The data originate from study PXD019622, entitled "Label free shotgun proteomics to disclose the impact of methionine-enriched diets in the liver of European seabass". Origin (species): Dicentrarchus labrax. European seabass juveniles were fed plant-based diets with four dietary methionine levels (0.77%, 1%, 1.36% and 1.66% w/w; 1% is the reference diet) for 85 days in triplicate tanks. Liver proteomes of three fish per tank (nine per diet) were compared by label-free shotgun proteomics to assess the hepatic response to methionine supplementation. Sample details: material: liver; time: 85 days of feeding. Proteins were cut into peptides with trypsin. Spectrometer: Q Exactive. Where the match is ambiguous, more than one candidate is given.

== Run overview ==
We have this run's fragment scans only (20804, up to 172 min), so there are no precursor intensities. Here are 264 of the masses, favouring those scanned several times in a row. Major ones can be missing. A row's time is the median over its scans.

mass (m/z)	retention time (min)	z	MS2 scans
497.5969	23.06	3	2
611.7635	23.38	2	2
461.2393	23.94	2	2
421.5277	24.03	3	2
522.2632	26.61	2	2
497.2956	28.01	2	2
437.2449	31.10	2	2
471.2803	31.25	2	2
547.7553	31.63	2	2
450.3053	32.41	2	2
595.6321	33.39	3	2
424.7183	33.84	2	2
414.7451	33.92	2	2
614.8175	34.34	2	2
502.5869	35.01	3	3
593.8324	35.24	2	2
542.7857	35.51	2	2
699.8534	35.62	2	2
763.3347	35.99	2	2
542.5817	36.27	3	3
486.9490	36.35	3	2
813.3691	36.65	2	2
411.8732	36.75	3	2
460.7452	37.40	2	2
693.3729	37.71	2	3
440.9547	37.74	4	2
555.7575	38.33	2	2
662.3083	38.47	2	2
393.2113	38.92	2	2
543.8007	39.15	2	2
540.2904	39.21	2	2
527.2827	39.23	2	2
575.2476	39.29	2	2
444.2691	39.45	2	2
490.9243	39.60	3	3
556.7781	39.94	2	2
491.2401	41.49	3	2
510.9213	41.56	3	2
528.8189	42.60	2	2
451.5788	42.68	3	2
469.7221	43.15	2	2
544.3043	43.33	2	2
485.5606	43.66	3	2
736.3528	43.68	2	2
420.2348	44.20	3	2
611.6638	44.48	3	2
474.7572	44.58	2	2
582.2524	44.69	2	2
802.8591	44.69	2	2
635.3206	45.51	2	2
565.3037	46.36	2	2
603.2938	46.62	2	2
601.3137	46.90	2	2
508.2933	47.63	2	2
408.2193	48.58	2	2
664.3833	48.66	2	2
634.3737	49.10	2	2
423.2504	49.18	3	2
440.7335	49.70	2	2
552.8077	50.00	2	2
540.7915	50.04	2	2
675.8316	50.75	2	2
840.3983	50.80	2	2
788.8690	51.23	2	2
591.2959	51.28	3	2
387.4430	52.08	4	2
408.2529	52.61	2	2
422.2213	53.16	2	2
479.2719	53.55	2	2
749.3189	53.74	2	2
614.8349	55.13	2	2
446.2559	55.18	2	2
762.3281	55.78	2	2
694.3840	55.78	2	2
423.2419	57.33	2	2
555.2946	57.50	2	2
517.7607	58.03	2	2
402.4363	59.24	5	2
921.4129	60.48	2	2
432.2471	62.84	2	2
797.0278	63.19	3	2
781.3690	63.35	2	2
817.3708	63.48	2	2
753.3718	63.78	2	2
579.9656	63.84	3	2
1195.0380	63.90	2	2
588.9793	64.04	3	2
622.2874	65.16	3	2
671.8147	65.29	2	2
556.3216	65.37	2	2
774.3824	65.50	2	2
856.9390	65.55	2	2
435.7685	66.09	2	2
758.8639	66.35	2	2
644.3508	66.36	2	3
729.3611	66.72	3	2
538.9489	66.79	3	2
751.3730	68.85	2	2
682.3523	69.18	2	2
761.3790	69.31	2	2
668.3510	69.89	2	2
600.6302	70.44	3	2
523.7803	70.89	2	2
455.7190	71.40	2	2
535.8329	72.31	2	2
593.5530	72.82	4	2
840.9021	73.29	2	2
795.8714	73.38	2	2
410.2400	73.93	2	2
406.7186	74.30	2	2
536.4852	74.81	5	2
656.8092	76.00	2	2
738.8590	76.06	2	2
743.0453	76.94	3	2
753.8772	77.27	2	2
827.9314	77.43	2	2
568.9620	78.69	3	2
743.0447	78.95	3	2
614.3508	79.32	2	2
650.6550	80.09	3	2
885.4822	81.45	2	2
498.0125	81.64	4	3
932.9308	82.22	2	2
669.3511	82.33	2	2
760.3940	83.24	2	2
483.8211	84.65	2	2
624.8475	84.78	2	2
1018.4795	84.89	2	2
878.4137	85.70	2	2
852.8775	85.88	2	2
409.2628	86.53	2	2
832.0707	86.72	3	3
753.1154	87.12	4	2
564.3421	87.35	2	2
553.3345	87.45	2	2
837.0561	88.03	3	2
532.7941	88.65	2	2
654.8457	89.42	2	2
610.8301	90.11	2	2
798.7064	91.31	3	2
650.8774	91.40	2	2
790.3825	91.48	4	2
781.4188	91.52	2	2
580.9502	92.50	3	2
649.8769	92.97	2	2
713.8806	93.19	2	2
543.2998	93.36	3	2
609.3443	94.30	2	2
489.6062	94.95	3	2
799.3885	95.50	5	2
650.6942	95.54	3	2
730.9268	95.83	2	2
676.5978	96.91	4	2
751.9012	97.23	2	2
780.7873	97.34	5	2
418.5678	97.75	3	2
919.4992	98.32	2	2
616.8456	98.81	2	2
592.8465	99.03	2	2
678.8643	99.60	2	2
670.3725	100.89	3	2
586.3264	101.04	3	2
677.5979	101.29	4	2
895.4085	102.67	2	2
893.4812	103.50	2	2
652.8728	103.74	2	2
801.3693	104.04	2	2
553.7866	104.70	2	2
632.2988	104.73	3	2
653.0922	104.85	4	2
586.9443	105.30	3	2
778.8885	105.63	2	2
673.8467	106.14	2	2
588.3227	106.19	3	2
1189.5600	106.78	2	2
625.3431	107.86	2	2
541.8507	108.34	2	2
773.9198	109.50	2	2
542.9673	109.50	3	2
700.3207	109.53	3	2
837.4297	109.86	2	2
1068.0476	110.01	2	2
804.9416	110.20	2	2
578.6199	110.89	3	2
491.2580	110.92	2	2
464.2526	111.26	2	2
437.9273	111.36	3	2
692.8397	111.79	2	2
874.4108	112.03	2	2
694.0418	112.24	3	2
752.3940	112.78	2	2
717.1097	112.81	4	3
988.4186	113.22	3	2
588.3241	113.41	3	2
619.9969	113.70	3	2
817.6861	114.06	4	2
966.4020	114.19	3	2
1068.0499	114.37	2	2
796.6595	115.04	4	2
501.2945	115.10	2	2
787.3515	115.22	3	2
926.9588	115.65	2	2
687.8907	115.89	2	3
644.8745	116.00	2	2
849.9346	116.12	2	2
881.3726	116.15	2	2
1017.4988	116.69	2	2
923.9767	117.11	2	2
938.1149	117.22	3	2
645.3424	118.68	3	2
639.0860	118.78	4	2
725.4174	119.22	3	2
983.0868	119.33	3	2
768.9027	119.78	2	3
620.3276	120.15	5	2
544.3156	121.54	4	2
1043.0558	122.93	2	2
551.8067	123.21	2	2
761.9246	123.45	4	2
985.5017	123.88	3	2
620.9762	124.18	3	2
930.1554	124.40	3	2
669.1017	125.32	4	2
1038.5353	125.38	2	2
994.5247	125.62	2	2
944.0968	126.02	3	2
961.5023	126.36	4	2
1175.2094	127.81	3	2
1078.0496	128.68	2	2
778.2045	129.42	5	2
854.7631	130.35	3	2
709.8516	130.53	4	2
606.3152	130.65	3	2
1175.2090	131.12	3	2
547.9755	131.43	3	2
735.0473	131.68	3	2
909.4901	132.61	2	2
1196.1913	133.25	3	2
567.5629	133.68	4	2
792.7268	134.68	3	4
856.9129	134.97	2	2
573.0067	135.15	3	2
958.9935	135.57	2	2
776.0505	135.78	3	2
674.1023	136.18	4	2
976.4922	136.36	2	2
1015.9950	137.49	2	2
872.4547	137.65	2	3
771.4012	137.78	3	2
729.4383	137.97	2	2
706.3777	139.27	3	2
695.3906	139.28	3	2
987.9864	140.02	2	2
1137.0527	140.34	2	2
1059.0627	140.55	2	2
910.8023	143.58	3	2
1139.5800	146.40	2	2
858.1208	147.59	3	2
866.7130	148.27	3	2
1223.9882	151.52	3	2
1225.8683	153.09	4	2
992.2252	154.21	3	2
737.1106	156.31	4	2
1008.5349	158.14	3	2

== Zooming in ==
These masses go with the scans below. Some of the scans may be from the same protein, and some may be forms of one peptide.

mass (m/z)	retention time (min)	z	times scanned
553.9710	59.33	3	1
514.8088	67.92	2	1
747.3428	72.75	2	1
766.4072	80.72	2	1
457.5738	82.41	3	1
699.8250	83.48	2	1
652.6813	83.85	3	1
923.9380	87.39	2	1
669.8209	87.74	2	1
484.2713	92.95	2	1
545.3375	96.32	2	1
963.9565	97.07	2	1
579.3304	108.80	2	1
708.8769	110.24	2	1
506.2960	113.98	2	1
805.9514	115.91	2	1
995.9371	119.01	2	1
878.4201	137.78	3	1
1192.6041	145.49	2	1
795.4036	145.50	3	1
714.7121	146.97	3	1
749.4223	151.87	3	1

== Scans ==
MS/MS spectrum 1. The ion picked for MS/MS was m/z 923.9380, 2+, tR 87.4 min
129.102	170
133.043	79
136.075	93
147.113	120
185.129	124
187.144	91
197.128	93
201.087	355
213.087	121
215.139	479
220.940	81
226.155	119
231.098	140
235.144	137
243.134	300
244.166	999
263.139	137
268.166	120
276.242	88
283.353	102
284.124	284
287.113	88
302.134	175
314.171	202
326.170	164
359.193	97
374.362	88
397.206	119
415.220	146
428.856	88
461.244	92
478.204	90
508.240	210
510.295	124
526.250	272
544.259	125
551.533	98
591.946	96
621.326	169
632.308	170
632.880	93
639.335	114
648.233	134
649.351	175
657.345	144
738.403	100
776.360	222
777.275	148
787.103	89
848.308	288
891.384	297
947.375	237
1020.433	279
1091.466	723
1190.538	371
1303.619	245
Best match: ELAETLVAEDGSC[+57.0215]IDPK - fairly high; or ELATELVAEDGSC[+57.0215]IDPK - very low
The order of two neighbouring residues is in doubt.
Protein: Clustered mitochondria protein homolog (cluha, A0A8C4E7M5)
Ion assignments, assuming the first: 129.102 [y1-H2O] | 133.043 [imm C(cam)] | 147.113 [y1] | 185.129 [internal LA] | 201.087 [internal AE] | 213.087 [internal DP] | 215.139 [a2] | 226.155 [y2-H2O] | 231.098 [internal ET] | 243.134 [b2] | 244.166 [y2] | 284.124 [internal AET-H2O] | 302.134 [internal AET] | 314.171 [b3] | 326.170 [internal IDP] | 359.193 [y3] | 415.220 [internal LAET] | 526.250 [b5-H2O] | 544.259 [b5] | 632.308 [y5] | 639.335 [b6-H2O] | 657.345 [b6] | 738.403 [b7-H2O] | 776.360 [y7] | 891.384 [y8] | 1020.433 [y9] | 1091.466 [y10] | 1190.538 [y11] | 1303.619 [y12]

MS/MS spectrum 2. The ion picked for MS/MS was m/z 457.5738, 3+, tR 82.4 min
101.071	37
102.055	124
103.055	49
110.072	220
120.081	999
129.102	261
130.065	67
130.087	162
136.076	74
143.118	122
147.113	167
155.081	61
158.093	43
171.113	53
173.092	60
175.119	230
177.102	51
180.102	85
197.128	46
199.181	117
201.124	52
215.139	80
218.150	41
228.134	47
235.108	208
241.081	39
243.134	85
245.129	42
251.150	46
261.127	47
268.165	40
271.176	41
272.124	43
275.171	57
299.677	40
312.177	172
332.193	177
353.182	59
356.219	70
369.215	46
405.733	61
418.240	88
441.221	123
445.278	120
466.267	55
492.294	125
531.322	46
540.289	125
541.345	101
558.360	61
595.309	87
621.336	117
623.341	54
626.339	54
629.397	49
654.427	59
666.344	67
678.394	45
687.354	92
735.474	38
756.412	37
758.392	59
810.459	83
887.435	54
Best match: QELIEAFVEHR - high
Protein: Clustered mitochondria protein homolog (cluha, A0A8C4E7M5)
Ion assignments: 101.071 [a1] | 102.055 [imm E] | 110.072 [imm H] | 120.081 [imm F] | 158.093 [y1-NH3] | 175.119 [y1] | 241.081 [b2-NH3] | 312.177 [y2] | 353.182 [b3-H2O] | 356.219 [internal ELI] | 441.221 [y3] | 466.267 [b4-H2O] | 540.289 [y4] | 595.309 [b5-H2O] | 666.344 [b6-H2O] | 687.354 [y5] | 758.392 [y6] | 887.435 [y7]

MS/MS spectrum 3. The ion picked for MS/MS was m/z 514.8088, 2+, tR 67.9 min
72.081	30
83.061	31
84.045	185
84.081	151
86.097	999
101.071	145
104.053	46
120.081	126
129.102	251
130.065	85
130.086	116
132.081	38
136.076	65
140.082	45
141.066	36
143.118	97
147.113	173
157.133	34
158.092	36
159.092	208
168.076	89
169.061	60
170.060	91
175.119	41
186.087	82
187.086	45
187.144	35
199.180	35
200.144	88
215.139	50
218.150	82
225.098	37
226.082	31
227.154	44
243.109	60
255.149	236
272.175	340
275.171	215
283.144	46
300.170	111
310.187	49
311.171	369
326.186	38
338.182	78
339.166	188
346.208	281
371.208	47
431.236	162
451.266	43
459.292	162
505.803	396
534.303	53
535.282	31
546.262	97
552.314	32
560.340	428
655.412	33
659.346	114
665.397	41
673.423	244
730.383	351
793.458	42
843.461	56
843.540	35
Best match: QGGLLTLAGAK - high
Protein: Dihydropteridine reductase (A0A8C4FEM5)
Ion assignments: 84.045 [imm Q-NH3] | 84.081 [imm K-NH3] | 86.097 [imm L/I] | 101.071 [a1] | 129.102 [y1-H2O] | 130.086 [y1-NH3] | 147.113 [y1] | 158.092 [a2] | 168.076 [b2-H2O] | 169.061 [b2-NH3] | 186.087 [b2] | 187.144 [internal LT-CO] | 215.139 [internal LT] | 218.150 [y2] | 225.098 [b3-H2O] | 226.082 [b3-NH3] | 243.109 [b3] | 275.171 [y3] | 338.182 [b4-H2O] | 339.166 [b4-NH3] | 346.208 [y4] | 451.266 [b5-H2O] | 459.292 [y5] | 505.803 [precursor-H2O 2+] | 552.314 [b6-H2O] | 560.340 [y6] | 655.412 [y7-H2O] | 665.397 [b7-H2O] | 673.423 [y7] | 793.458 [b9-H2O]

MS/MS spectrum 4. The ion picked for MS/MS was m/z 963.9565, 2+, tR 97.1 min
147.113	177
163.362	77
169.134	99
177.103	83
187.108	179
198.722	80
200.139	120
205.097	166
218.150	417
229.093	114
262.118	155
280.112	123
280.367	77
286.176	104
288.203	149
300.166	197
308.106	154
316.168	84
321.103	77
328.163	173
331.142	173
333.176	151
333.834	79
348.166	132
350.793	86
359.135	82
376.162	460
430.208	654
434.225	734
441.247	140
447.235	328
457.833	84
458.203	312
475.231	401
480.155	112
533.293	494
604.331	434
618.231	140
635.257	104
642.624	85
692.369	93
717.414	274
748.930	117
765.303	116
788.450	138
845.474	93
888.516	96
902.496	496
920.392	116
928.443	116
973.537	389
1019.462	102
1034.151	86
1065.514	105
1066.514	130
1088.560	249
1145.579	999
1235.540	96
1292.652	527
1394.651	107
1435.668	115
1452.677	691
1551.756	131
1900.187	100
Best match: FGGNVC[+57.0215]FGDAGGALAVTDAK - high
Protein: Haptoglobin (hp, A0A1Z1ED57)
Ion assignments: 147.113 [y1] | 177.103 [a2] | 200.139 [y2-H2O] | 205.097 [b2] | 218.150 [y2] | 229.093 [internal GGN] | 262.118 [b3] | 280.112 [internal C[+57.0215]F-CO] | 308.106 [internal C[+57.0215]F] | 328.163 [internal GGNV] | 333.176 [y3] | 348.166 [a4] | 359.135 [b4-NH3] | 376.162 [b4] | 434.225 [y4] | 447.235 [a5] | 458.203 [b5-NH3] | 475.231 [b5] | 480.155 [internal C[+57.0215]FGD] | 533.293 [y5] | 604.331 [y6] | 618.231 [b6-NH3] | 635.257 [b6] | 717.414 [y7] | 765.303 [b7-NH3] | 788.450 [y8] | 845.474 [y9] | 902.496 [y10] | 973.537 [y11] | 1088.560 [y12] | 1145.579 [y13] | 1292.652 [y14] | 1452.677 [y15] | 1551.756 [y16]

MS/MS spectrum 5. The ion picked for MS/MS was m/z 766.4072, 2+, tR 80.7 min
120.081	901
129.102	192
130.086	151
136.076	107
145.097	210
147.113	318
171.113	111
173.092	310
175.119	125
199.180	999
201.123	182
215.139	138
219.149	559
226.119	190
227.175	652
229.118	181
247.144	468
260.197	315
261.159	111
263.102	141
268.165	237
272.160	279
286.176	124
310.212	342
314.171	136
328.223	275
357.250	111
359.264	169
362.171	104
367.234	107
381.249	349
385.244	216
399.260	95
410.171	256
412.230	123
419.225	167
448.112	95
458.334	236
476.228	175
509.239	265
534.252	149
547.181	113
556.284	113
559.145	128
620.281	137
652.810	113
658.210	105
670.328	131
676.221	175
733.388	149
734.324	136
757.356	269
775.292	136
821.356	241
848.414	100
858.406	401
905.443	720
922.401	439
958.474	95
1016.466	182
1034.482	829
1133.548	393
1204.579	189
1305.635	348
Best match: ILTAVEGDC[+57.0215]DVVLK - high
Protein: Cystatin fetuin-A-type domain-containing protein (A0A8C4HJ01)
Ion assignments: 129.102 [y1-H2O] | 130.086 [y1-NH3] | 145.097 [internal TA-CO] | 147.113 [y1] | 171.113 [internal AV] | 173.092 [internal TA] | 199.180 [a2] | 201.123 [internal VE-CO] | 215.139 [internal LT] | 227.175 [b2] | 229.118 [internal VE] | 260.197 [y2] | 268.165 [internal LTA-H2O] | 272.160 [internal TAV] | 286.176 [internal LTA] | 310.212 [b3-H2O] | 314.171 [internal DVV] | 328.223 [b3] | 359.264 [y3] | 381.249 [b4-H2O] | 385.244 [internal LTAV] | 399.260 [b4] | 448.112 [internal GDC[+57.0215]D] | 458.334 [y4] | 733.388 [y6] | 848.414 [y7] | 905.443 [y8] | 1016.466 [y9-H2O] | 1034.482 [y9] | 1133.548 [y10] | 1204.579 [y11] | 1305.635 [y12]

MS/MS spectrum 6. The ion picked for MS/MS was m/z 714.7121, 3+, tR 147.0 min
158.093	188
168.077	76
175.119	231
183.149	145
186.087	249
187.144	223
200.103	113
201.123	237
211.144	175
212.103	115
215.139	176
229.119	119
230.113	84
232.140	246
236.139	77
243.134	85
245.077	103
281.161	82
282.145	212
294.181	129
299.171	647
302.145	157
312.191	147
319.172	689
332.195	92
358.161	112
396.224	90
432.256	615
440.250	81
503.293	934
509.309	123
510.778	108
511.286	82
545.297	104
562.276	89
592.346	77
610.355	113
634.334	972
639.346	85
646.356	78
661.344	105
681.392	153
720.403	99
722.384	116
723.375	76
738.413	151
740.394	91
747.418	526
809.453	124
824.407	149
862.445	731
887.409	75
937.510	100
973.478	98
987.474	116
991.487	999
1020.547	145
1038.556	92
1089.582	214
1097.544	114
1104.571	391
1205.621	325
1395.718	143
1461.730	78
Best match: QGLPLTAGAQTLEDLMALSGR - high
Protein: Phospholipid-transporting ATPase (atp8a2, A0A8C4EJH2)
Ion assignments: 158.093 [a2] | 168.077 [b2-H2O] | 175.119 [y1] | 183.149 [internal LP-CO] | 186.087 [b2] | 187.144 [internal LT-CO] | 200.103 [internal AQ] | 201.123 [internal LS] | 211.144 [internal LP] | 212.103 [internal QT-H2O] | 215.139 [internal LT] | 229.119 [internal DL] | 230.113 [internal QT] | 232.140 [y2] | 243.134 [internal LE] | 245.077 [internal ED] | 281.161 [b3-H2O] | 282.145 [b3-NH3] | 294.181 [internal PLT-H2O] | 299.171 [b3] | 302.145 [y3-NH3] | 312.191 [internal PLT] | 319.172 [y3] | 358.161 [internal LED] | 396.224 [b4] | 432.256 [y4] | 440.250 [internal PLTAG] | 503.293 [y5] | 509.309 [b5] | 511.286 [internal PLTAGA] | 592.346 [b6-H2O] | 610.355 [b6] | 634.334 [y6] | 681.392 [b7] | 720.403 [b8-H2O] | 738.413 [b8] | 747.418 [y7] | 809.453 [b9] | 862.445 [y8] | 937.510 [b10] | 973.478 [y9-H2O] | 991.487 [y9] | 1020.547 [b11-H2O] | 1038.556 [b11] | 1104.571 [y10] | 1205.621 [y11] | 1395.718 [b14] | 1461.730 [y14]

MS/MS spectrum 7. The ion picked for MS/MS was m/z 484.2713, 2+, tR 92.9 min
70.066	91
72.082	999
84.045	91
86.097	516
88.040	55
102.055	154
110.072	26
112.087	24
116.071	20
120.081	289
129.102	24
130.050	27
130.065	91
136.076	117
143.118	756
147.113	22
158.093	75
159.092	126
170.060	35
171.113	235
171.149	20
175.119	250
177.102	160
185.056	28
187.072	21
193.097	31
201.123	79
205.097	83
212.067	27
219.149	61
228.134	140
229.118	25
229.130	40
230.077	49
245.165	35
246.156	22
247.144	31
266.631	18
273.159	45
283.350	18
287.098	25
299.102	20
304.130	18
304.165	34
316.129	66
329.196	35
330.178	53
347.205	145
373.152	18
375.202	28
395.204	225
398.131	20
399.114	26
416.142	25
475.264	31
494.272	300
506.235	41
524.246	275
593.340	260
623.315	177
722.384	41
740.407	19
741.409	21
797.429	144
Best match: GLGFVFTAR - high
Protein: Phospholipid-transporting ATPase (atp8a2, A0A8C4EJH2)
Ion assignments: 72.082 [imm V] | 86.097 [imm L/I] | 112.087 [imm R-NH3] | 120.081 [imm F] | 143.118 [a2] | 158.093 [y1-NH3] | 171.113 [b2] | 175.119 [y1] | 177.102 [internal GF-CO] | 205.097 [internal GF] | 219.149 [internal FV-CO] | 228.134 [b3] | 229.130 [y2-NH3] | 246.156 [y2] | 247.144 [internal FV] | 304.165 [internal GFV] | 329.196 [y3-H2O] | 330.178 [y3-NH3] | 347.205 [y3] | 375.202 [b4] | 475.264 [precursor-H2O 2+] | 494.272 [y4] | 593.340 [y5] | 722.384 [b7] | 740.407 [y6] | 797.429 [y7]
Apparently also in the isolation window: DNGEWEVVEGYR, charge 3, m/z 484.88; its peaks: 230.077 [b2] | 287.098 [b3] | 395.204 [y3] | 416.142 [b4] | 524.246 [y4] | 623.315 [y5]

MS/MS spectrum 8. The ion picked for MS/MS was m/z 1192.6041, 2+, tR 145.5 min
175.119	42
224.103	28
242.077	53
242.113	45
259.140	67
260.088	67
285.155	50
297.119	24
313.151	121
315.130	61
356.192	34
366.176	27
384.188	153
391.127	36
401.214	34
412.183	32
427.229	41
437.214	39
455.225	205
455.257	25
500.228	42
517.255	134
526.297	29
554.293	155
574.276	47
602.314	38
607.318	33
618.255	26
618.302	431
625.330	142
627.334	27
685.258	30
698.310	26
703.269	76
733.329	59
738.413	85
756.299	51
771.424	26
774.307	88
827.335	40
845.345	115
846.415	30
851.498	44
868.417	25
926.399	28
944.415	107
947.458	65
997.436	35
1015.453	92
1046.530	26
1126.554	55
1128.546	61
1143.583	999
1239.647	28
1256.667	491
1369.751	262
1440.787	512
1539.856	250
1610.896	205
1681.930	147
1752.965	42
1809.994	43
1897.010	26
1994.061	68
Best match: N[+0.9840]SGMPSGAAAVAILPVTLDTPMNR - high
Protein: Dihydropteridine reductase (A0A8C4FEM5)
Ion assignments: 175.119 [y1] | 224.103 [internal PSG-H2O] | 242.077 [b3-H2O] | 242.113 [internal PSG] | 260.088 [b3] | 313.151 [internal PSGA] | 384.188 [internal PSGAA] | 391.127 [b4] | 455.225 [internal PSGAAA] | 500.228 [y4-NH3] | 517.255 [y4] | 618.302 [y5] | 627.334 [internal PVTLDT] | 685.258 [b8-H2O] | 703.269 [b8] | 733.329 [y6] | 756.299 [b9-H2O] | 774.307 [b9] | 827.335 [b10-H2O] | 845.345 [b10] | 846.415 [y7] | 926.399 [b11-H2O] | 944.415 [b11] | 947.458 [y8] | 997.436 [b12-H2O] | 1015.453 [b12] | 1046.530 [y9] | 1126.554 [y10-NH3] | 1143.583 [y10] | 1239.647 [y11-NH3] | 1256.667 [y11] | 1369.751 [y12] | 1440.787 [y13] | 1539.856 [y14] | 1610.896 [y15] | 1681.930 [y16] | 1752.965 [y17] | 1809.994 [y18] | 1897.010 [y19] | 1994.061 [y20]

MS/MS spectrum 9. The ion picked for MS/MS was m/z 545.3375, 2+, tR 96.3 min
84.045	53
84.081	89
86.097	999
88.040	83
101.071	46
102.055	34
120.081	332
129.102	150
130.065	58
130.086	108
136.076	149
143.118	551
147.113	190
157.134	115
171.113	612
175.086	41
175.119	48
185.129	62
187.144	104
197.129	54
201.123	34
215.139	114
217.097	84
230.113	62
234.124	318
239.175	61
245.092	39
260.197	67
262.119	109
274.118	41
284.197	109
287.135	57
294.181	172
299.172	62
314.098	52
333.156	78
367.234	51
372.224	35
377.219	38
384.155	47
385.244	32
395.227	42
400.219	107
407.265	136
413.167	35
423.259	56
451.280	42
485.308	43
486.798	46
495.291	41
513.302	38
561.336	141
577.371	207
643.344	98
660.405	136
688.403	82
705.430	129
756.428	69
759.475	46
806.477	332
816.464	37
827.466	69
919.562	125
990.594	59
Best match: VALTQGLLFK - high
Protein: Persulfide dioxygenase ETHE1, mitochondrial (ethe1, A0A8P4KDW4)
Ion assignments: 84.045 [imm Q-NH3] | 84.081 [imm K-NH3] | 86.097 [imm L/I] | 101.071 [imm Q] | 120.081 [imm F] | 129.102 [y1-H2O] | 130.086 [y1-NH3] | 143.118 [a2] | 147.113 [y1] | 157.134 [internal AL-CO] | 171.113 [b2] | 185.129 [internal AL] | 187.144 [internal LT-CO] | 197.129 [internal LT-H2O] | 215.139 [internal LT] | 230.113 [internal TQ] | 284.197 [b3] | 287.135 [internal TQG] | 294.181 [y2] | 299.172 [internal QGL] | 367.234 [b4-H2O] | 385.244 [b4] | 395.227 [y7-NH3 2+] | 400.219 [internal LTQG] | 407.265 [y3] | 451.280 [y8-H2O 2+] | 485.308 [a5] | 486.798 [y9-H2O 2+] | 495.291 [b5-H2O] | 513.302 [b5] | 577.371 [y5] | 688.403 [y6-NH3] | 705.430 [y6] | 806.477 [y7] | 919.562 [y8] | 990.594 [y9]

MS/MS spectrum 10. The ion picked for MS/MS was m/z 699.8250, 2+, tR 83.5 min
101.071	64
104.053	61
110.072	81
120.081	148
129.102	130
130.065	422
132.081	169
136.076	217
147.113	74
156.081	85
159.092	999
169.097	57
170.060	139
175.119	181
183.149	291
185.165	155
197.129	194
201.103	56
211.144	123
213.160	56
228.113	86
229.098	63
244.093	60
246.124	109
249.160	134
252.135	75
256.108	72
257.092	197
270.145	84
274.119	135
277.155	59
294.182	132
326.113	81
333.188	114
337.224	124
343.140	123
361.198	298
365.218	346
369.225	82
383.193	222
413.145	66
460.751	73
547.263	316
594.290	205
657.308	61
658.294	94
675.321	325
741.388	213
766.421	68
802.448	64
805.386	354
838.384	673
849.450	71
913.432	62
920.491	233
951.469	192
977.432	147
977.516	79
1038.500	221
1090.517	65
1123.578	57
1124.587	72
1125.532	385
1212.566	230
Best match: WSSSLYQGEWR - high
Protein: Calpain-1 catalytic subunit (capn1, A0A8C4HFM4)
Ion assignments: 101.071 [imm Q] | 136.076 [imm Y] | 159.092 [imm W] | 175.119 [y1] | 246.124 [a2] | 249.160 [internal LY-CO] | 256.108 [b2-H2O] | 274.119 [b2] | 277.155 [internal LY] | 343.140 [b3-H2O] | 361.198 [y2] | 547.263 [y4] | 657.308 [y5-H2O] | 658.294 [y5-NH3] | 675.321 [y5] | 838.384 [y6] | 951.469 [y7] | 1038.500 [y8] | 1125.532 [y9] | 1212.566 [y10]

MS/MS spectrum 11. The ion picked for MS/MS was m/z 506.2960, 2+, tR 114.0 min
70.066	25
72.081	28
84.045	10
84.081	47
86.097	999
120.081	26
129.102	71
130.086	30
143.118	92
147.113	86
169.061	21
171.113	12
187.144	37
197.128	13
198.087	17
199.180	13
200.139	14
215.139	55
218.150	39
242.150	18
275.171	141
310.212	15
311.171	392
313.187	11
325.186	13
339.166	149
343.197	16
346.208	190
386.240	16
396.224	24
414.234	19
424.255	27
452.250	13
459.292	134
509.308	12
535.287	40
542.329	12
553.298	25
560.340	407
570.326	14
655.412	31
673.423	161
Against scan 3, this peptide measures about 17.03 Da lighter. Shared peaks include scan 3's y1, y2, y3, y4, y5, y6 and y7. Moved by the same mass: that scan's b2 to 169.061.
Best match: [-17.0265]-QGGLLTLAGAK - high
Protein: Dihydropteridine reductase (A0A8C4FEM5)
Ion assignments: 84.045 [a1] | 84.081 [imm K-NH3] | 86.097 [imm L/I] | 129.102 [y1-H2O] | 130.086 [y1-NH3] | 143.118 [internal GL-CO] | 147.113 [y1] | 169.061 [b2] | 171.113 [internal GL] | 187.144 [internal LT-CO] | 197.128 [internal LT-H2O] | 198.087 [a3] | 200.139 [y2-H2O] | 215.139 [internal LT] | 218.150 [y2] | 242.150 [internal LAG] | 275.171 [y3] | 311.171 [a4] | 313.187 [internal LAGA] | 339.166 [b4] | 343.197 [internal TLAG] | 346.208 [y4] | 424.255 [a5] | 452.250 [b5] | 459.292 [y5] | 535.287 [b6-H2O] | 542.329 [y6-H2O] | 553.298 [b6] | 560.340 [y6] | 655.412 [y7-H2O] | 673.423 [y7]

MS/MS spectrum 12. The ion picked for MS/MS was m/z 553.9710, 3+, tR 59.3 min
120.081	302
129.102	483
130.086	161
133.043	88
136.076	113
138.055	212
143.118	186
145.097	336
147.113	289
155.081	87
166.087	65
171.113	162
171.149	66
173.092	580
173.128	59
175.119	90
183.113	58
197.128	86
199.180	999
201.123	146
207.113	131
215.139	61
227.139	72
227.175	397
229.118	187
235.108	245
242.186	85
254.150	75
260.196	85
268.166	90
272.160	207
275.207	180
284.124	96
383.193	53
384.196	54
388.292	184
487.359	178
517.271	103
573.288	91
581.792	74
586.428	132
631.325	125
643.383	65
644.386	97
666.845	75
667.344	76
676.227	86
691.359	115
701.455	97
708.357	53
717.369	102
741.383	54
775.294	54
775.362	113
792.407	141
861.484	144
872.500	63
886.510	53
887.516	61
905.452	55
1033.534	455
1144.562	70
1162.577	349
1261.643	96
Compared with scan 5, this peptide measures about 128.09 Da heavier. Shared peaks include that scan's b2 and y1. Moved by the same mass: that scan's y2 to 388.292 (y3 here), y3 to 487.359 (y4 here), y4 to 586.428 (y5 here), y6 to 861.484 (y7 here), y8 to 1033.534 (y9 here).
Best match: ILTAVEGDC[+57.0215]DVVLKK - high
Protein: Cystatin fetuin-A-type domain-containing protein (A0A8C4HJ01)
Ion assignments: 129.102 [y1-H2O] | 130.086 [y1-NH3] | 133.043 [imm C(cam)] | 143.118 [internal AV-CO] | 145.097 [internal TA-CO] | 147.113 [y1] | 155.081 [internal TA-H2O] | 171.113 [internal AV] | 173.092 [internal TA] | 197.128 [internal LT-H2O] | 199.180 [a2] | 201.123 [internal VE-CO] | 215.139 [internal LT] | 227.175 [b2] | 229.118 [internal VE] | 242.186 [internal LK] | 254.150 [internal TAV-H2O] | 272.160 [internal TAV] | 275.207 [y2] | 388.292 [y3] | 487.359 [y4] | 517.271 [y9 2+] | 581.792 [y10 2+] | 586.428 [y5] | 631.325 [y11 2+] | 666.845 [y12 2+] | 667.344 [y12 2+ isotope] | 701.455 [y6] | 708.357 [y13-H2O 2+] | 717.369 [y13 2+] | 861.484 [y7] | 1033.534 [y9] | 1144.562 [y10-H2O] | 1162.577 [y10] | 1261.643 [y11]

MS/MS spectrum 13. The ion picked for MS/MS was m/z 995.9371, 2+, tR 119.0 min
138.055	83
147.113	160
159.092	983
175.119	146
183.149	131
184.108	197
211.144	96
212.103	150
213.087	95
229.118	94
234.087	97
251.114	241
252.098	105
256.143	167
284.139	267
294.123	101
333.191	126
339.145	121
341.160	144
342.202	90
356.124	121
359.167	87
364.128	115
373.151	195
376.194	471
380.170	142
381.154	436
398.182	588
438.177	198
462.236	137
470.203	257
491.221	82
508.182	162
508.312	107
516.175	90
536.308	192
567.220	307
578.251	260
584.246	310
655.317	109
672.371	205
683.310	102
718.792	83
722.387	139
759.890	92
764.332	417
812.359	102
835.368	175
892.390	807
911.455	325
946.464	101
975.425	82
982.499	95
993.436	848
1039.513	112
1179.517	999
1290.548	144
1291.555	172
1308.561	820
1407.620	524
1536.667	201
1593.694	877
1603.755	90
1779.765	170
Best match: NPWGEVEWTGAWSDNSR - high
Protein: Calpain-1 catalytic subunit (capn1, A0A8C4HFM4)
Ion assignments: 159.092 [imm W] | 175.119 [y1] | 184.108 [a2] | 212.103 [b2] | 229.118 [internal EV] | 256.143 [internal PW-CO] | 284.139 [internal PW] | 341.160 [internal PWG] | 359.167 [y3-NH3] | 373.151 [internal WGE] | 376.194 [y3] | 380.170 [b3-H2O] | 381.154 [b3-NH3] | 398.182 [b3] | 438.177 [b4-NH3] | 470.203 [internal PWGE] | 491.221 [y4] | 567.220 [b5-NH3] | 578.251 [y5] | 584.246 [b5] | 655.317 [a6] | 683.310 [b6] | 764.332 [y6] | 812.359 [b7] | 835.368 [y7] | 892.390 [y8] | 975.425 [y9-H2O] | 993.436 [y9] | 1179.517 [y10] | 1290.548 [y11-H2O] | 1291.555 [y11-H2O isotope] | 1308.561 [y11] | 1407.620 [y12] | 1536.667 [y13] | 1593.694 [y14] | 1779.765 [y15]

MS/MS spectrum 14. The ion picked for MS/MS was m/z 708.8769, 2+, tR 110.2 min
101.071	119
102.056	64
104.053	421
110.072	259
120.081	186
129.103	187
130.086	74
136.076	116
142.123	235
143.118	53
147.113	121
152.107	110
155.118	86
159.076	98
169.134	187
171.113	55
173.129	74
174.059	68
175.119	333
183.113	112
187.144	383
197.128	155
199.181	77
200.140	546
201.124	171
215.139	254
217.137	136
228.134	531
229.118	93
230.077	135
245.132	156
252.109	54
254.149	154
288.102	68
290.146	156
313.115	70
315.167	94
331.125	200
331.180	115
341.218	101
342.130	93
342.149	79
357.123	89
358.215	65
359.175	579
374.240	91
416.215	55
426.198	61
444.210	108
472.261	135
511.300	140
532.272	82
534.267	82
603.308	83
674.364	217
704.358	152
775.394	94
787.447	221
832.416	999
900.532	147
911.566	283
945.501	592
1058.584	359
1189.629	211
Best match: NLMLLGATAIEDR - high
Protein: Phospholipid-transporting ATPase (atp8a2, A0A8C4EJH2)
Ion assignments: 102.056 [imm E] | 104.053 [imm M] | 143.118 [internal LG-CO] | 171.113 [internal LG] | 175.119 [y1] | 200.140 [a2] | 217.137 [internal LM-CO] | 228.134 [b2] | 245.132 [internal LM] | 290.146 [y2] | 331.180 [a3] | 342.149 [b3-NH3] | 358.215 [internal LML] | 359.175 [b3] | 472.261 [b4] | 532.272 [y4] | 603.308 [y5] | 704.358 [y6] | 775.394 [y7] | 832.416 [y8] | 945.501 [y9] | 1058.584 [y10] | 1189.629 [y11]

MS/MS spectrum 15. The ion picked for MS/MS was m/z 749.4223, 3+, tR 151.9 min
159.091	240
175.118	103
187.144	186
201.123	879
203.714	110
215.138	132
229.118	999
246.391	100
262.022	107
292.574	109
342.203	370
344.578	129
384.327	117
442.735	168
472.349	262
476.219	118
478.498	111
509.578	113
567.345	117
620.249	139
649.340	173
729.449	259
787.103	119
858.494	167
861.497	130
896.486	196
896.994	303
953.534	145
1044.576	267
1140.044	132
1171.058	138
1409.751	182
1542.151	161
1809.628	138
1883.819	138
Best match: DLILGQVVHQVWEAADVLIK - fairly high
Protein: E3 ubiquitin-protein ligase HUWE1 (huwe1, A0A8C4I1S7)
Ion assignments: 159.091 [imm W] | 187.144 [y3 2+] | 201.123 [a2] | 229.118 [b2] | 342.203 [b3] | 472.349 [y4] | 729.449 [y7] | 858.494 [y8] | 896.486 [y16 2+] | 896.994 [y16 2+ isotope] | 1044.576 [y9]

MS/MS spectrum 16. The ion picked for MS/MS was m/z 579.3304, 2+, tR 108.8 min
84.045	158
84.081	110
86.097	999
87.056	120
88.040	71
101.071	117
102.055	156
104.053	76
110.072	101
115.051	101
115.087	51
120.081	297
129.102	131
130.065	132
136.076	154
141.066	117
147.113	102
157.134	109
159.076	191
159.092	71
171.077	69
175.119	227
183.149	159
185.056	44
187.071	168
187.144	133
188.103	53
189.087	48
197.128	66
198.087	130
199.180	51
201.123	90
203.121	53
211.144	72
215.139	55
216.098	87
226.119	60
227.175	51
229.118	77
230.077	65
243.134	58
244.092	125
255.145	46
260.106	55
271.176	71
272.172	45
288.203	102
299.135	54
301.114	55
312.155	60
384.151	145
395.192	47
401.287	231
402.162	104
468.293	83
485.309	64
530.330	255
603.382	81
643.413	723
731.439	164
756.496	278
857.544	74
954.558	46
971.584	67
Best match: GENTILEILR - high
Protein: 5'-3' exoribonuclease 1 (xrn1, A0A8P4K9E8)
Ion assignments: 84.045 [imm E-H2O] | 86.097 [imm L/I] | 87.056 [imm N] | 102.055 [imm E] | 159.076 [a2] | 175.119 [y1] | 187.071 [b2] | 187.144 [internal TI-CO] | 188.103 [internal NT-CO] | 197.128 [internal TI-H2O] | 198.087 [internal NT-H2O] | 199.180 [internal IL-CO] | 215.139 [internal TI] | 216.098 [internal NT] | 227.175 [internal IL] | 243.134 [internal LE] | 244.092 [internal EN] | 271.176 [y2-NH3] | 288.203 [y2] | 301.114 [b3] | 384.151 [b4-H2O] | 401.287 [y3] | 402.162 [b4] | 530.330 [y4] | 643.413 [y5] | 756.496 [y6] | 857.544 [y7] | 954.558 [y8-NH3] | 971.584 [y8]

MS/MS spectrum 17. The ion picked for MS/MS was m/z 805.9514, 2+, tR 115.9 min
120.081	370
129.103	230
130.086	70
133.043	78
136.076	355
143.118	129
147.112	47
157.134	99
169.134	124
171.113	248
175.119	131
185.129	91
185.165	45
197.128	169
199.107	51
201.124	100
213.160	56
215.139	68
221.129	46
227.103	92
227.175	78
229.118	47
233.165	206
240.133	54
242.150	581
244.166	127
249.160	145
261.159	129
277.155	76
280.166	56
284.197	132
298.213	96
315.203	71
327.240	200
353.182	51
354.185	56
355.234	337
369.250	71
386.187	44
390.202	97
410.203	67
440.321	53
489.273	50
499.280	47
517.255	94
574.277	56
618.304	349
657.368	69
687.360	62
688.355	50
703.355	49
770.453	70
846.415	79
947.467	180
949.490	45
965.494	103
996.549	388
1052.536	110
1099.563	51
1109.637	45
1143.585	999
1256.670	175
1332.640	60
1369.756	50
Relative to scan 8, the neutral mass is about 773.31 Da lighter. Shared peaks include scan 8's y1, y4, y5, y7, y8, y10, y11 and y12. Shifted by that mass: scan 8's b11 to 171.113 (b2 here), b12 to 242.150 (b3 here).
Best match: AVAILPVTLDTPMNR - high
Protein: Dihydropteridine reductase (A0A8C4FEM5)
Ion assignments: 143.118 [a2] | 171.113 [b2] | 175.119 [y1] | 242.150 [b3] | 284.197 [internal VAI] | 298.213 [internal AIL] | 327.240 [a4] | 355.234 [b4] | 517.255 [y4] | 618.304 [y5] | 846.415 [y7] | 947.467 [y8] | 1143.585 [y10] | 1256.670 [y11] | 1369.756 [y12]

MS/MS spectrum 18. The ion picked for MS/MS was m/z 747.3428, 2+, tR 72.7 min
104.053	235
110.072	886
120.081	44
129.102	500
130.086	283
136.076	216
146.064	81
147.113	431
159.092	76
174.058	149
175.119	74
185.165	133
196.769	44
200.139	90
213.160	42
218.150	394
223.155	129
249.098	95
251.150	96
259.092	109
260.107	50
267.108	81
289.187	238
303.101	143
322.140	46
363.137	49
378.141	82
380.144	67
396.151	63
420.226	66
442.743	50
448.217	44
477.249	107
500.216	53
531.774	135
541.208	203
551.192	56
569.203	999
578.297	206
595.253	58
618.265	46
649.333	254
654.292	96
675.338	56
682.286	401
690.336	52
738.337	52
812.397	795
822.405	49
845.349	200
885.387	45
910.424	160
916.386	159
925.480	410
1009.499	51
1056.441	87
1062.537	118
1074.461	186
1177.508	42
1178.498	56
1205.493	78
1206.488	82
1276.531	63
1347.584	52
Best match: [+42.0106]-MEEHIYATGMAAK - high
Protein: Calpain-1 catalytic subunit (capn1, A0A8C4HFM4)
Ion assignments: 104.053 [imm M] | 110.072 [imm H] | 129.102 [y1-H2O] | 130.086 [y1-NH3] | 136.076 [imm Y] | 146.064 [a1] | 147.113 [y1] | 174.058 [b1] | 200.139 [y2-H2O] | 218.150 [y2] | 223.155 [internal HI-CO] | 249.098 [internal EH-H2O] | 251.150 [internal HI] | 259.092 [internal EE] | 260.107 [internal GMA] | 267.108 [internal EH] | 289.187 [y3] | 303.101 [b2] | 378.141 [internal EEH-H2O] | 396.151 [internal EEH] | 420.226 [y4] | 477.249 [y5] | 500.216 [b8-H2O 2+] | 531.774 [y10 2+] | 541.208 [a4] | 551.192 [b4-H2O] | 569.203 [b4] | 578.297 [y6] | 649.333 [y7] | 654.292 [a5] | 682.286 [b5] | 738.337 [precursor-H2O 2+] | 812.397 [y8] | 845.349 [b6] | 916.386 [b7] | 925.480 [y9] | 1056.441 [b9-H2O] | 1062.537 [y10] | 1074.461 [b9] | 1177.508 [a10] | 1205.493 [b10] | 1206.488 [b10 isotope] | 1276.531 [b11]

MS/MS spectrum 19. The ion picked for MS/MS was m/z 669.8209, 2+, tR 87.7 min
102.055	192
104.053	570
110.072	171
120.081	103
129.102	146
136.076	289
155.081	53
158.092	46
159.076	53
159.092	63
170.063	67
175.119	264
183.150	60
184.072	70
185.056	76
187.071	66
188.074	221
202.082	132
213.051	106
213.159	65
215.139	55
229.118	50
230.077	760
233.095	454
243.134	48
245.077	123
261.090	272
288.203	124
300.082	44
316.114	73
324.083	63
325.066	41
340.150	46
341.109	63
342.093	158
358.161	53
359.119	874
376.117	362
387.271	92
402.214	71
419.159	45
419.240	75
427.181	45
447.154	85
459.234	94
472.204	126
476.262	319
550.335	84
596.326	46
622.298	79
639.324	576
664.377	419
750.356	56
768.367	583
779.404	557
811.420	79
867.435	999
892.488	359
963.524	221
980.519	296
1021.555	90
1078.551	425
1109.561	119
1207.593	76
Best match: MEDALDNYVIR - high
Protein: Propionyl-CoA carboxylase alpha chain, mitochondrial (pcca, A0A8C4IAB3)
Ion assignments: 102.055 [imm E] | 104.053 [imm M] | 136.076 [imm Y] | 158.092 [y1-NH3] | 175.119 [y1] | 233.095 [a2] | 261.090 [b2] | 288.203 [y2] | 316.114 [internal EDA] | 376.117 [b3] | 387.271 [y3] | 419.159 [a4] | 447.154 [b4] | 550.335 [y4] | 664.377 [y5] | 779.404 [y6] | 892.488 [y7] | 963.524 [y8] | 1078.551 [y9] | 1207.593 [y10]
Apparently also in the isolation window: NDEIVEYGPFR, charge 2, m/z 669.82; its peaks: 230.077 [b2] | 359.119 [b3] | 419.240 [y3] | 472.204 [b4] | 476.262 [y4] | 639.324 [y5] | 768.367 [y6] | 867.435 [y7] | 980.519 [y8] | 1109.561 [y9]

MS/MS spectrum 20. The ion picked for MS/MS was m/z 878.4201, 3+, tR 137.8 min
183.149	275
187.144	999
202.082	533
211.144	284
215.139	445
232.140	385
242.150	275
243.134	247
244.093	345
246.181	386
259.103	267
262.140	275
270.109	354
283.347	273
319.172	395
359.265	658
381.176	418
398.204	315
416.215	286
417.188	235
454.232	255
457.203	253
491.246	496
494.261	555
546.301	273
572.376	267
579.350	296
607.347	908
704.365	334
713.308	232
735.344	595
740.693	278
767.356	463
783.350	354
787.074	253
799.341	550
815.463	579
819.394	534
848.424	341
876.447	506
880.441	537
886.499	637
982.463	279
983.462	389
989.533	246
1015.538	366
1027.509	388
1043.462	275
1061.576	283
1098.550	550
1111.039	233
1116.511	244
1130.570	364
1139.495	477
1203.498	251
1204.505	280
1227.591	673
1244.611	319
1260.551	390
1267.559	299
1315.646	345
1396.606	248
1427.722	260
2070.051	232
Best match: SNGWWVASIDMAANDEANENVIVK - fairly high
Protein: Dihydropteridine reductase (A0A8C4FEM5)
Ion assignments: 202.082 [b2] | 246.181 [y2] | 259.103 [b3] | 359.265 [y3] | 457.203 [internal NENV] | 572.376 [y5] | 713.308 [b6-NH3] | 783.350 [b7-H2O] | 815.463 [y7] | 886.499 [y8] | 1015.538 [y9] | 1116.511 [b10] | 1130.570 [y10] | 1227.591 [y11-NH3] | 1244.611 [y11] | 1315.646 [y12]
Apparently also in the isolation window: TLNSLEAFIFETQDK, charge 2, m/z 878.44; its peaks: 215.139 [b2] | 262.140 [y2] | 416.215 [b4] | 491.246 [y4] | 767.356 [y6] | 876.447 [b8] | 880.441 [y7] | 989.533 [b9] | 1027.509 [y8] | 1098.550 [y9]

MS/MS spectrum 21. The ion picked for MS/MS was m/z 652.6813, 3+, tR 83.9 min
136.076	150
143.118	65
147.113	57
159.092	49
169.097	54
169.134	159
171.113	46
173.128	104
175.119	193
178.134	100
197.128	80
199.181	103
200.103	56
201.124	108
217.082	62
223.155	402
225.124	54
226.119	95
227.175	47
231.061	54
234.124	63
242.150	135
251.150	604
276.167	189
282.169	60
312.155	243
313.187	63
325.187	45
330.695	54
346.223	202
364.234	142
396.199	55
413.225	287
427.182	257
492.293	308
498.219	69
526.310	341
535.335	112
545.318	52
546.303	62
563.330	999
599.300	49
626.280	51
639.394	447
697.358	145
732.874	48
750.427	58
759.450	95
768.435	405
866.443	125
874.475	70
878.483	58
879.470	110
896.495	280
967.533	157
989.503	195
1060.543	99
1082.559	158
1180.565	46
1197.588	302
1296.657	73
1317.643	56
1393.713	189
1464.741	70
Best match: HLLQAPVDDAQELLHTR - high
Protein: Protein transport protein SEC23 (sec23a, A0A8P4FZ68)
Ion assignments: 169.097 [internal AP] | 169.134 [internal PV-CO] | 175.119 [y1] | 197.128 [internal PV] | 199.181 [internal LL-CO] | 200.103 [internal QA] | 223.155 [a2] | 227.175 [internal LL] | 231.061 [internal DD] | 242.150 [internal LQ] | 251.150 [b2] | 276.167 [y2] | 282.169 [b5 2+] | 312.155 [internal PVD] | 313.187 [internal LQA] | 330.695 [b6 2+] | 346.223 [b3-H2O] | 364.234 [b3] | 396.199 [y3-NH3] | 413.225 [y3] | 427.182 [internal PVDD] | 492.293 [b4] | 498.219 [internal PVDDA] | 526.310 [y4] | 535.335 [a5] | 545.318 [b5-H2O] | 546.303 [b5-NH3] | 563.330 [b5] | 599.300 [y10 2+] | 626.280 [internal PVDDAQ] | 639.394 [y5] | 697.358 [y12 2+] | 732.874 [y13 2+] | 750.427 [y6-H2O] | 759.450 [b7] | 768.435 [y6] | 874.475 [b8] | 878.483 [y7-H2O] | 879.470 [y7-NH3] | 896.495 [y7] | 967.533 [y8] | 989.503 [b9] | 1060.543 [b10] | 1082.559 [y9] | 1180.565 [y10-NH3] | 1197.588 [y10] | 1296.657 [y11] | 1317.643 [b12] | 1393.713 [y12] | 1464.741 [y13]

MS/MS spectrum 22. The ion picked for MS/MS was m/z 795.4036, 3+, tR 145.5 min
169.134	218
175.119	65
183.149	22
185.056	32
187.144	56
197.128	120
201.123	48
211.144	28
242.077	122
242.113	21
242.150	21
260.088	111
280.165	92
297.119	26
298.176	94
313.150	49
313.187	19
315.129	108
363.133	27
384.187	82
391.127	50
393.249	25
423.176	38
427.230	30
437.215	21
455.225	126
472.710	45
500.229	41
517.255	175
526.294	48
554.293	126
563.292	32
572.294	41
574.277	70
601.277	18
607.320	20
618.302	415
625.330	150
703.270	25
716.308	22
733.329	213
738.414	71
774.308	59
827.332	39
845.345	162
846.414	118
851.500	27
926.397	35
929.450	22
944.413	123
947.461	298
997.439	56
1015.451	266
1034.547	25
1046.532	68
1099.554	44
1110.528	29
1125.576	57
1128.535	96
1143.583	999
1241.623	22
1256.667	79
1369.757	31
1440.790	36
Same neutral mass as scan 8, in a different charge state and at about the same time. Shared peaks include that scan's y6, y7, y8, y9, y10, y11, y12 and y13.
Best match: N[+0.9840]SGMPSGAAAVAILPVTLDTPMNR - high
Protein: Dihydropteridine reductase (A0A8C4FEM5)
Ion assignments: 169.134 [internal PV-CO] | 175.119 [y1] | 183.149 [internal LP-CO] | 185.056 [b2-H2O] | 197.128 [internal PV] | 201.123 [internal VT] | 211.144 [internal LP] | 242.077 [b3-H2O] | 242.113 [internal PSG] | 242.150 [internal AAV] | 260.088 [b3] | 280.165 [internal PVT-H2O] | 298.176 [internal PVT] | 313.150 [internal PSGA] | 313.187 [internal AAAV] | 363.133 [a4] | 384.187 [internal PSGAA] | 391.127 [b4] | 455.225 [internal PSGAAA] | 500.229 [y4-NH3] | 517.255 [y4] | 563.292 [y10-H2O 2+] | 572.294 [y10 2+] | 601.277 [y5-NH3] | 618.302 [y5] | 703.270 [b8] | 716.308 [y6-NH3] | 733.329 [y6] | 774.308 [b9] | 827.332 [b10-H2O] | 845.345 [b10] | 846.414 [y7] | 926.397 [b11-H2O] | 929.450 [y8-H2O] | 944.413 [b11] | 947.461 [y8] | 997.439 [b12-H2O] | 1015.451 [b12] | 1046.532 [y9] | 1110.528 [b13-H2O] | 1125.576 [y10-H2O] | 1128.535 [b13] | 1143.583 [y10] | 1241.623 [b14] | 1256.667 [y11] | 1369.757 [y12] | 1440.790 [y13]

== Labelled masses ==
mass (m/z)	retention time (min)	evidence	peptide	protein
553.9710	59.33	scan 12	ILTAVEGDC[+57.0215]DVVLKK	Cystatin fetuin-A-type domain-containing protein (A0A8C4HJ01)
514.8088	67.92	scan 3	QGGLLTLAGAK	Dihydropteridine reductase (A0A8C4FEM5)
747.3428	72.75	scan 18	[+42.0106]-MEEHIYATGMAAK	capn1
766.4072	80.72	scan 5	ILTAVEGDC[+57.0215]DVVLK	Cystatin fetuin-A-type domain-containing protein (A0A8C4HJ01)
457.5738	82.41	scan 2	QELIEAFVEHR	cluha
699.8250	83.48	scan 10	WSSSLYQGEWR	capn1
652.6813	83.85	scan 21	HLLQAPVDDAQELLHTR	sec23a
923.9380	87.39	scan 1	ELAETLVAEDGSC[+57.0215]IDPK	cluha
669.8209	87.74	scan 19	MEDALDNYVIR	pcca
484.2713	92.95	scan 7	GLGFVFTAR	atp8a2
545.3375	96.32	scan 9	VALTQGLLFK	ethe1
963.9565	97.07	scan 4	FGGNVC[+57.0215]FGDAGGALAVTDAK	Haptoglobin (A0A1Z1ED57)
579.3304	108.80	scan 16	GENTILEILR	xrn1
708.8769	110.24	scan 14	NLMLLGATAIEDR	atp8a2
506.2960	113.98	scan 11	[-17.0265]-QGGLLTLAGAK	Dihydropteridine reductase (A0A8C4FEM5)
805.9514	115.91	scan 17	AVAILPVTLDTPMNR	Dihydropteridine reductase (A0A8C4FEM5)
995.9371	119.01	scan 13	NPWGEVEWTGAWSDNSR	capn1
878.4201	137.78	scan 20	SNGWWVASIDMAANDEANENVIVK	Dihydropteridine reductase (A0A8C4FEM5)
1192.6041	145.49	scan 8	N[+0.9840]SGMPSGAAAVAILPVTLDTPMNR	Dihydropteridine reductase (A0A8C4FEM5)
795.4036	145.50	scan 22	N[+0.9840]SGMPSGAAAVAILPVTLDTPMNR	Dihydropteridine reductase (A0A8C4FEM5)
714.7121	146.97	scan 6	QGLPLTAGAQTLEDLMALSGR	atp8a2
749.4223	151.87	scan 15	DLILGQVVHQVWEAADVLIK	huwe1

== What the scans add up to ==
- Scans 1 and 2: 2 peptides of Clustered mitochondria protein homolog (cluha, A0A8C4E7M5). These scans cover residues 654-664 and 789-805 of its 1402 residues.
- Scans 3, 8, 11, 17, 20 and 22: 4 peptides of Dihydropteridine reductase (A0A8C4FEM5). These scans cover residues 26-49, 122-132 and 162-185 of its 237 residues.
- Scans 5 and 12: 2 peptides of Cystatin fetuin-A-type domain-containing protein (A0A8C4HJ01). These scans cover residues 101-115 of its 337 residues.
- Scans 6, 7 and 14: 3 peptides of Phospholipid-transporting ATPase (atp8a2, A0A8C4EJH2). These scans cover residues 217-237, 538-546 and 671-683 of its 1188 residues.
- Scans 10, 13 and 18: 3 peptides of Calpain-1 catalytic subunit (capn1, A0A8C4HFM4). These scans cover residues 1-13, 292-308 and 362-372 of its 748 residues.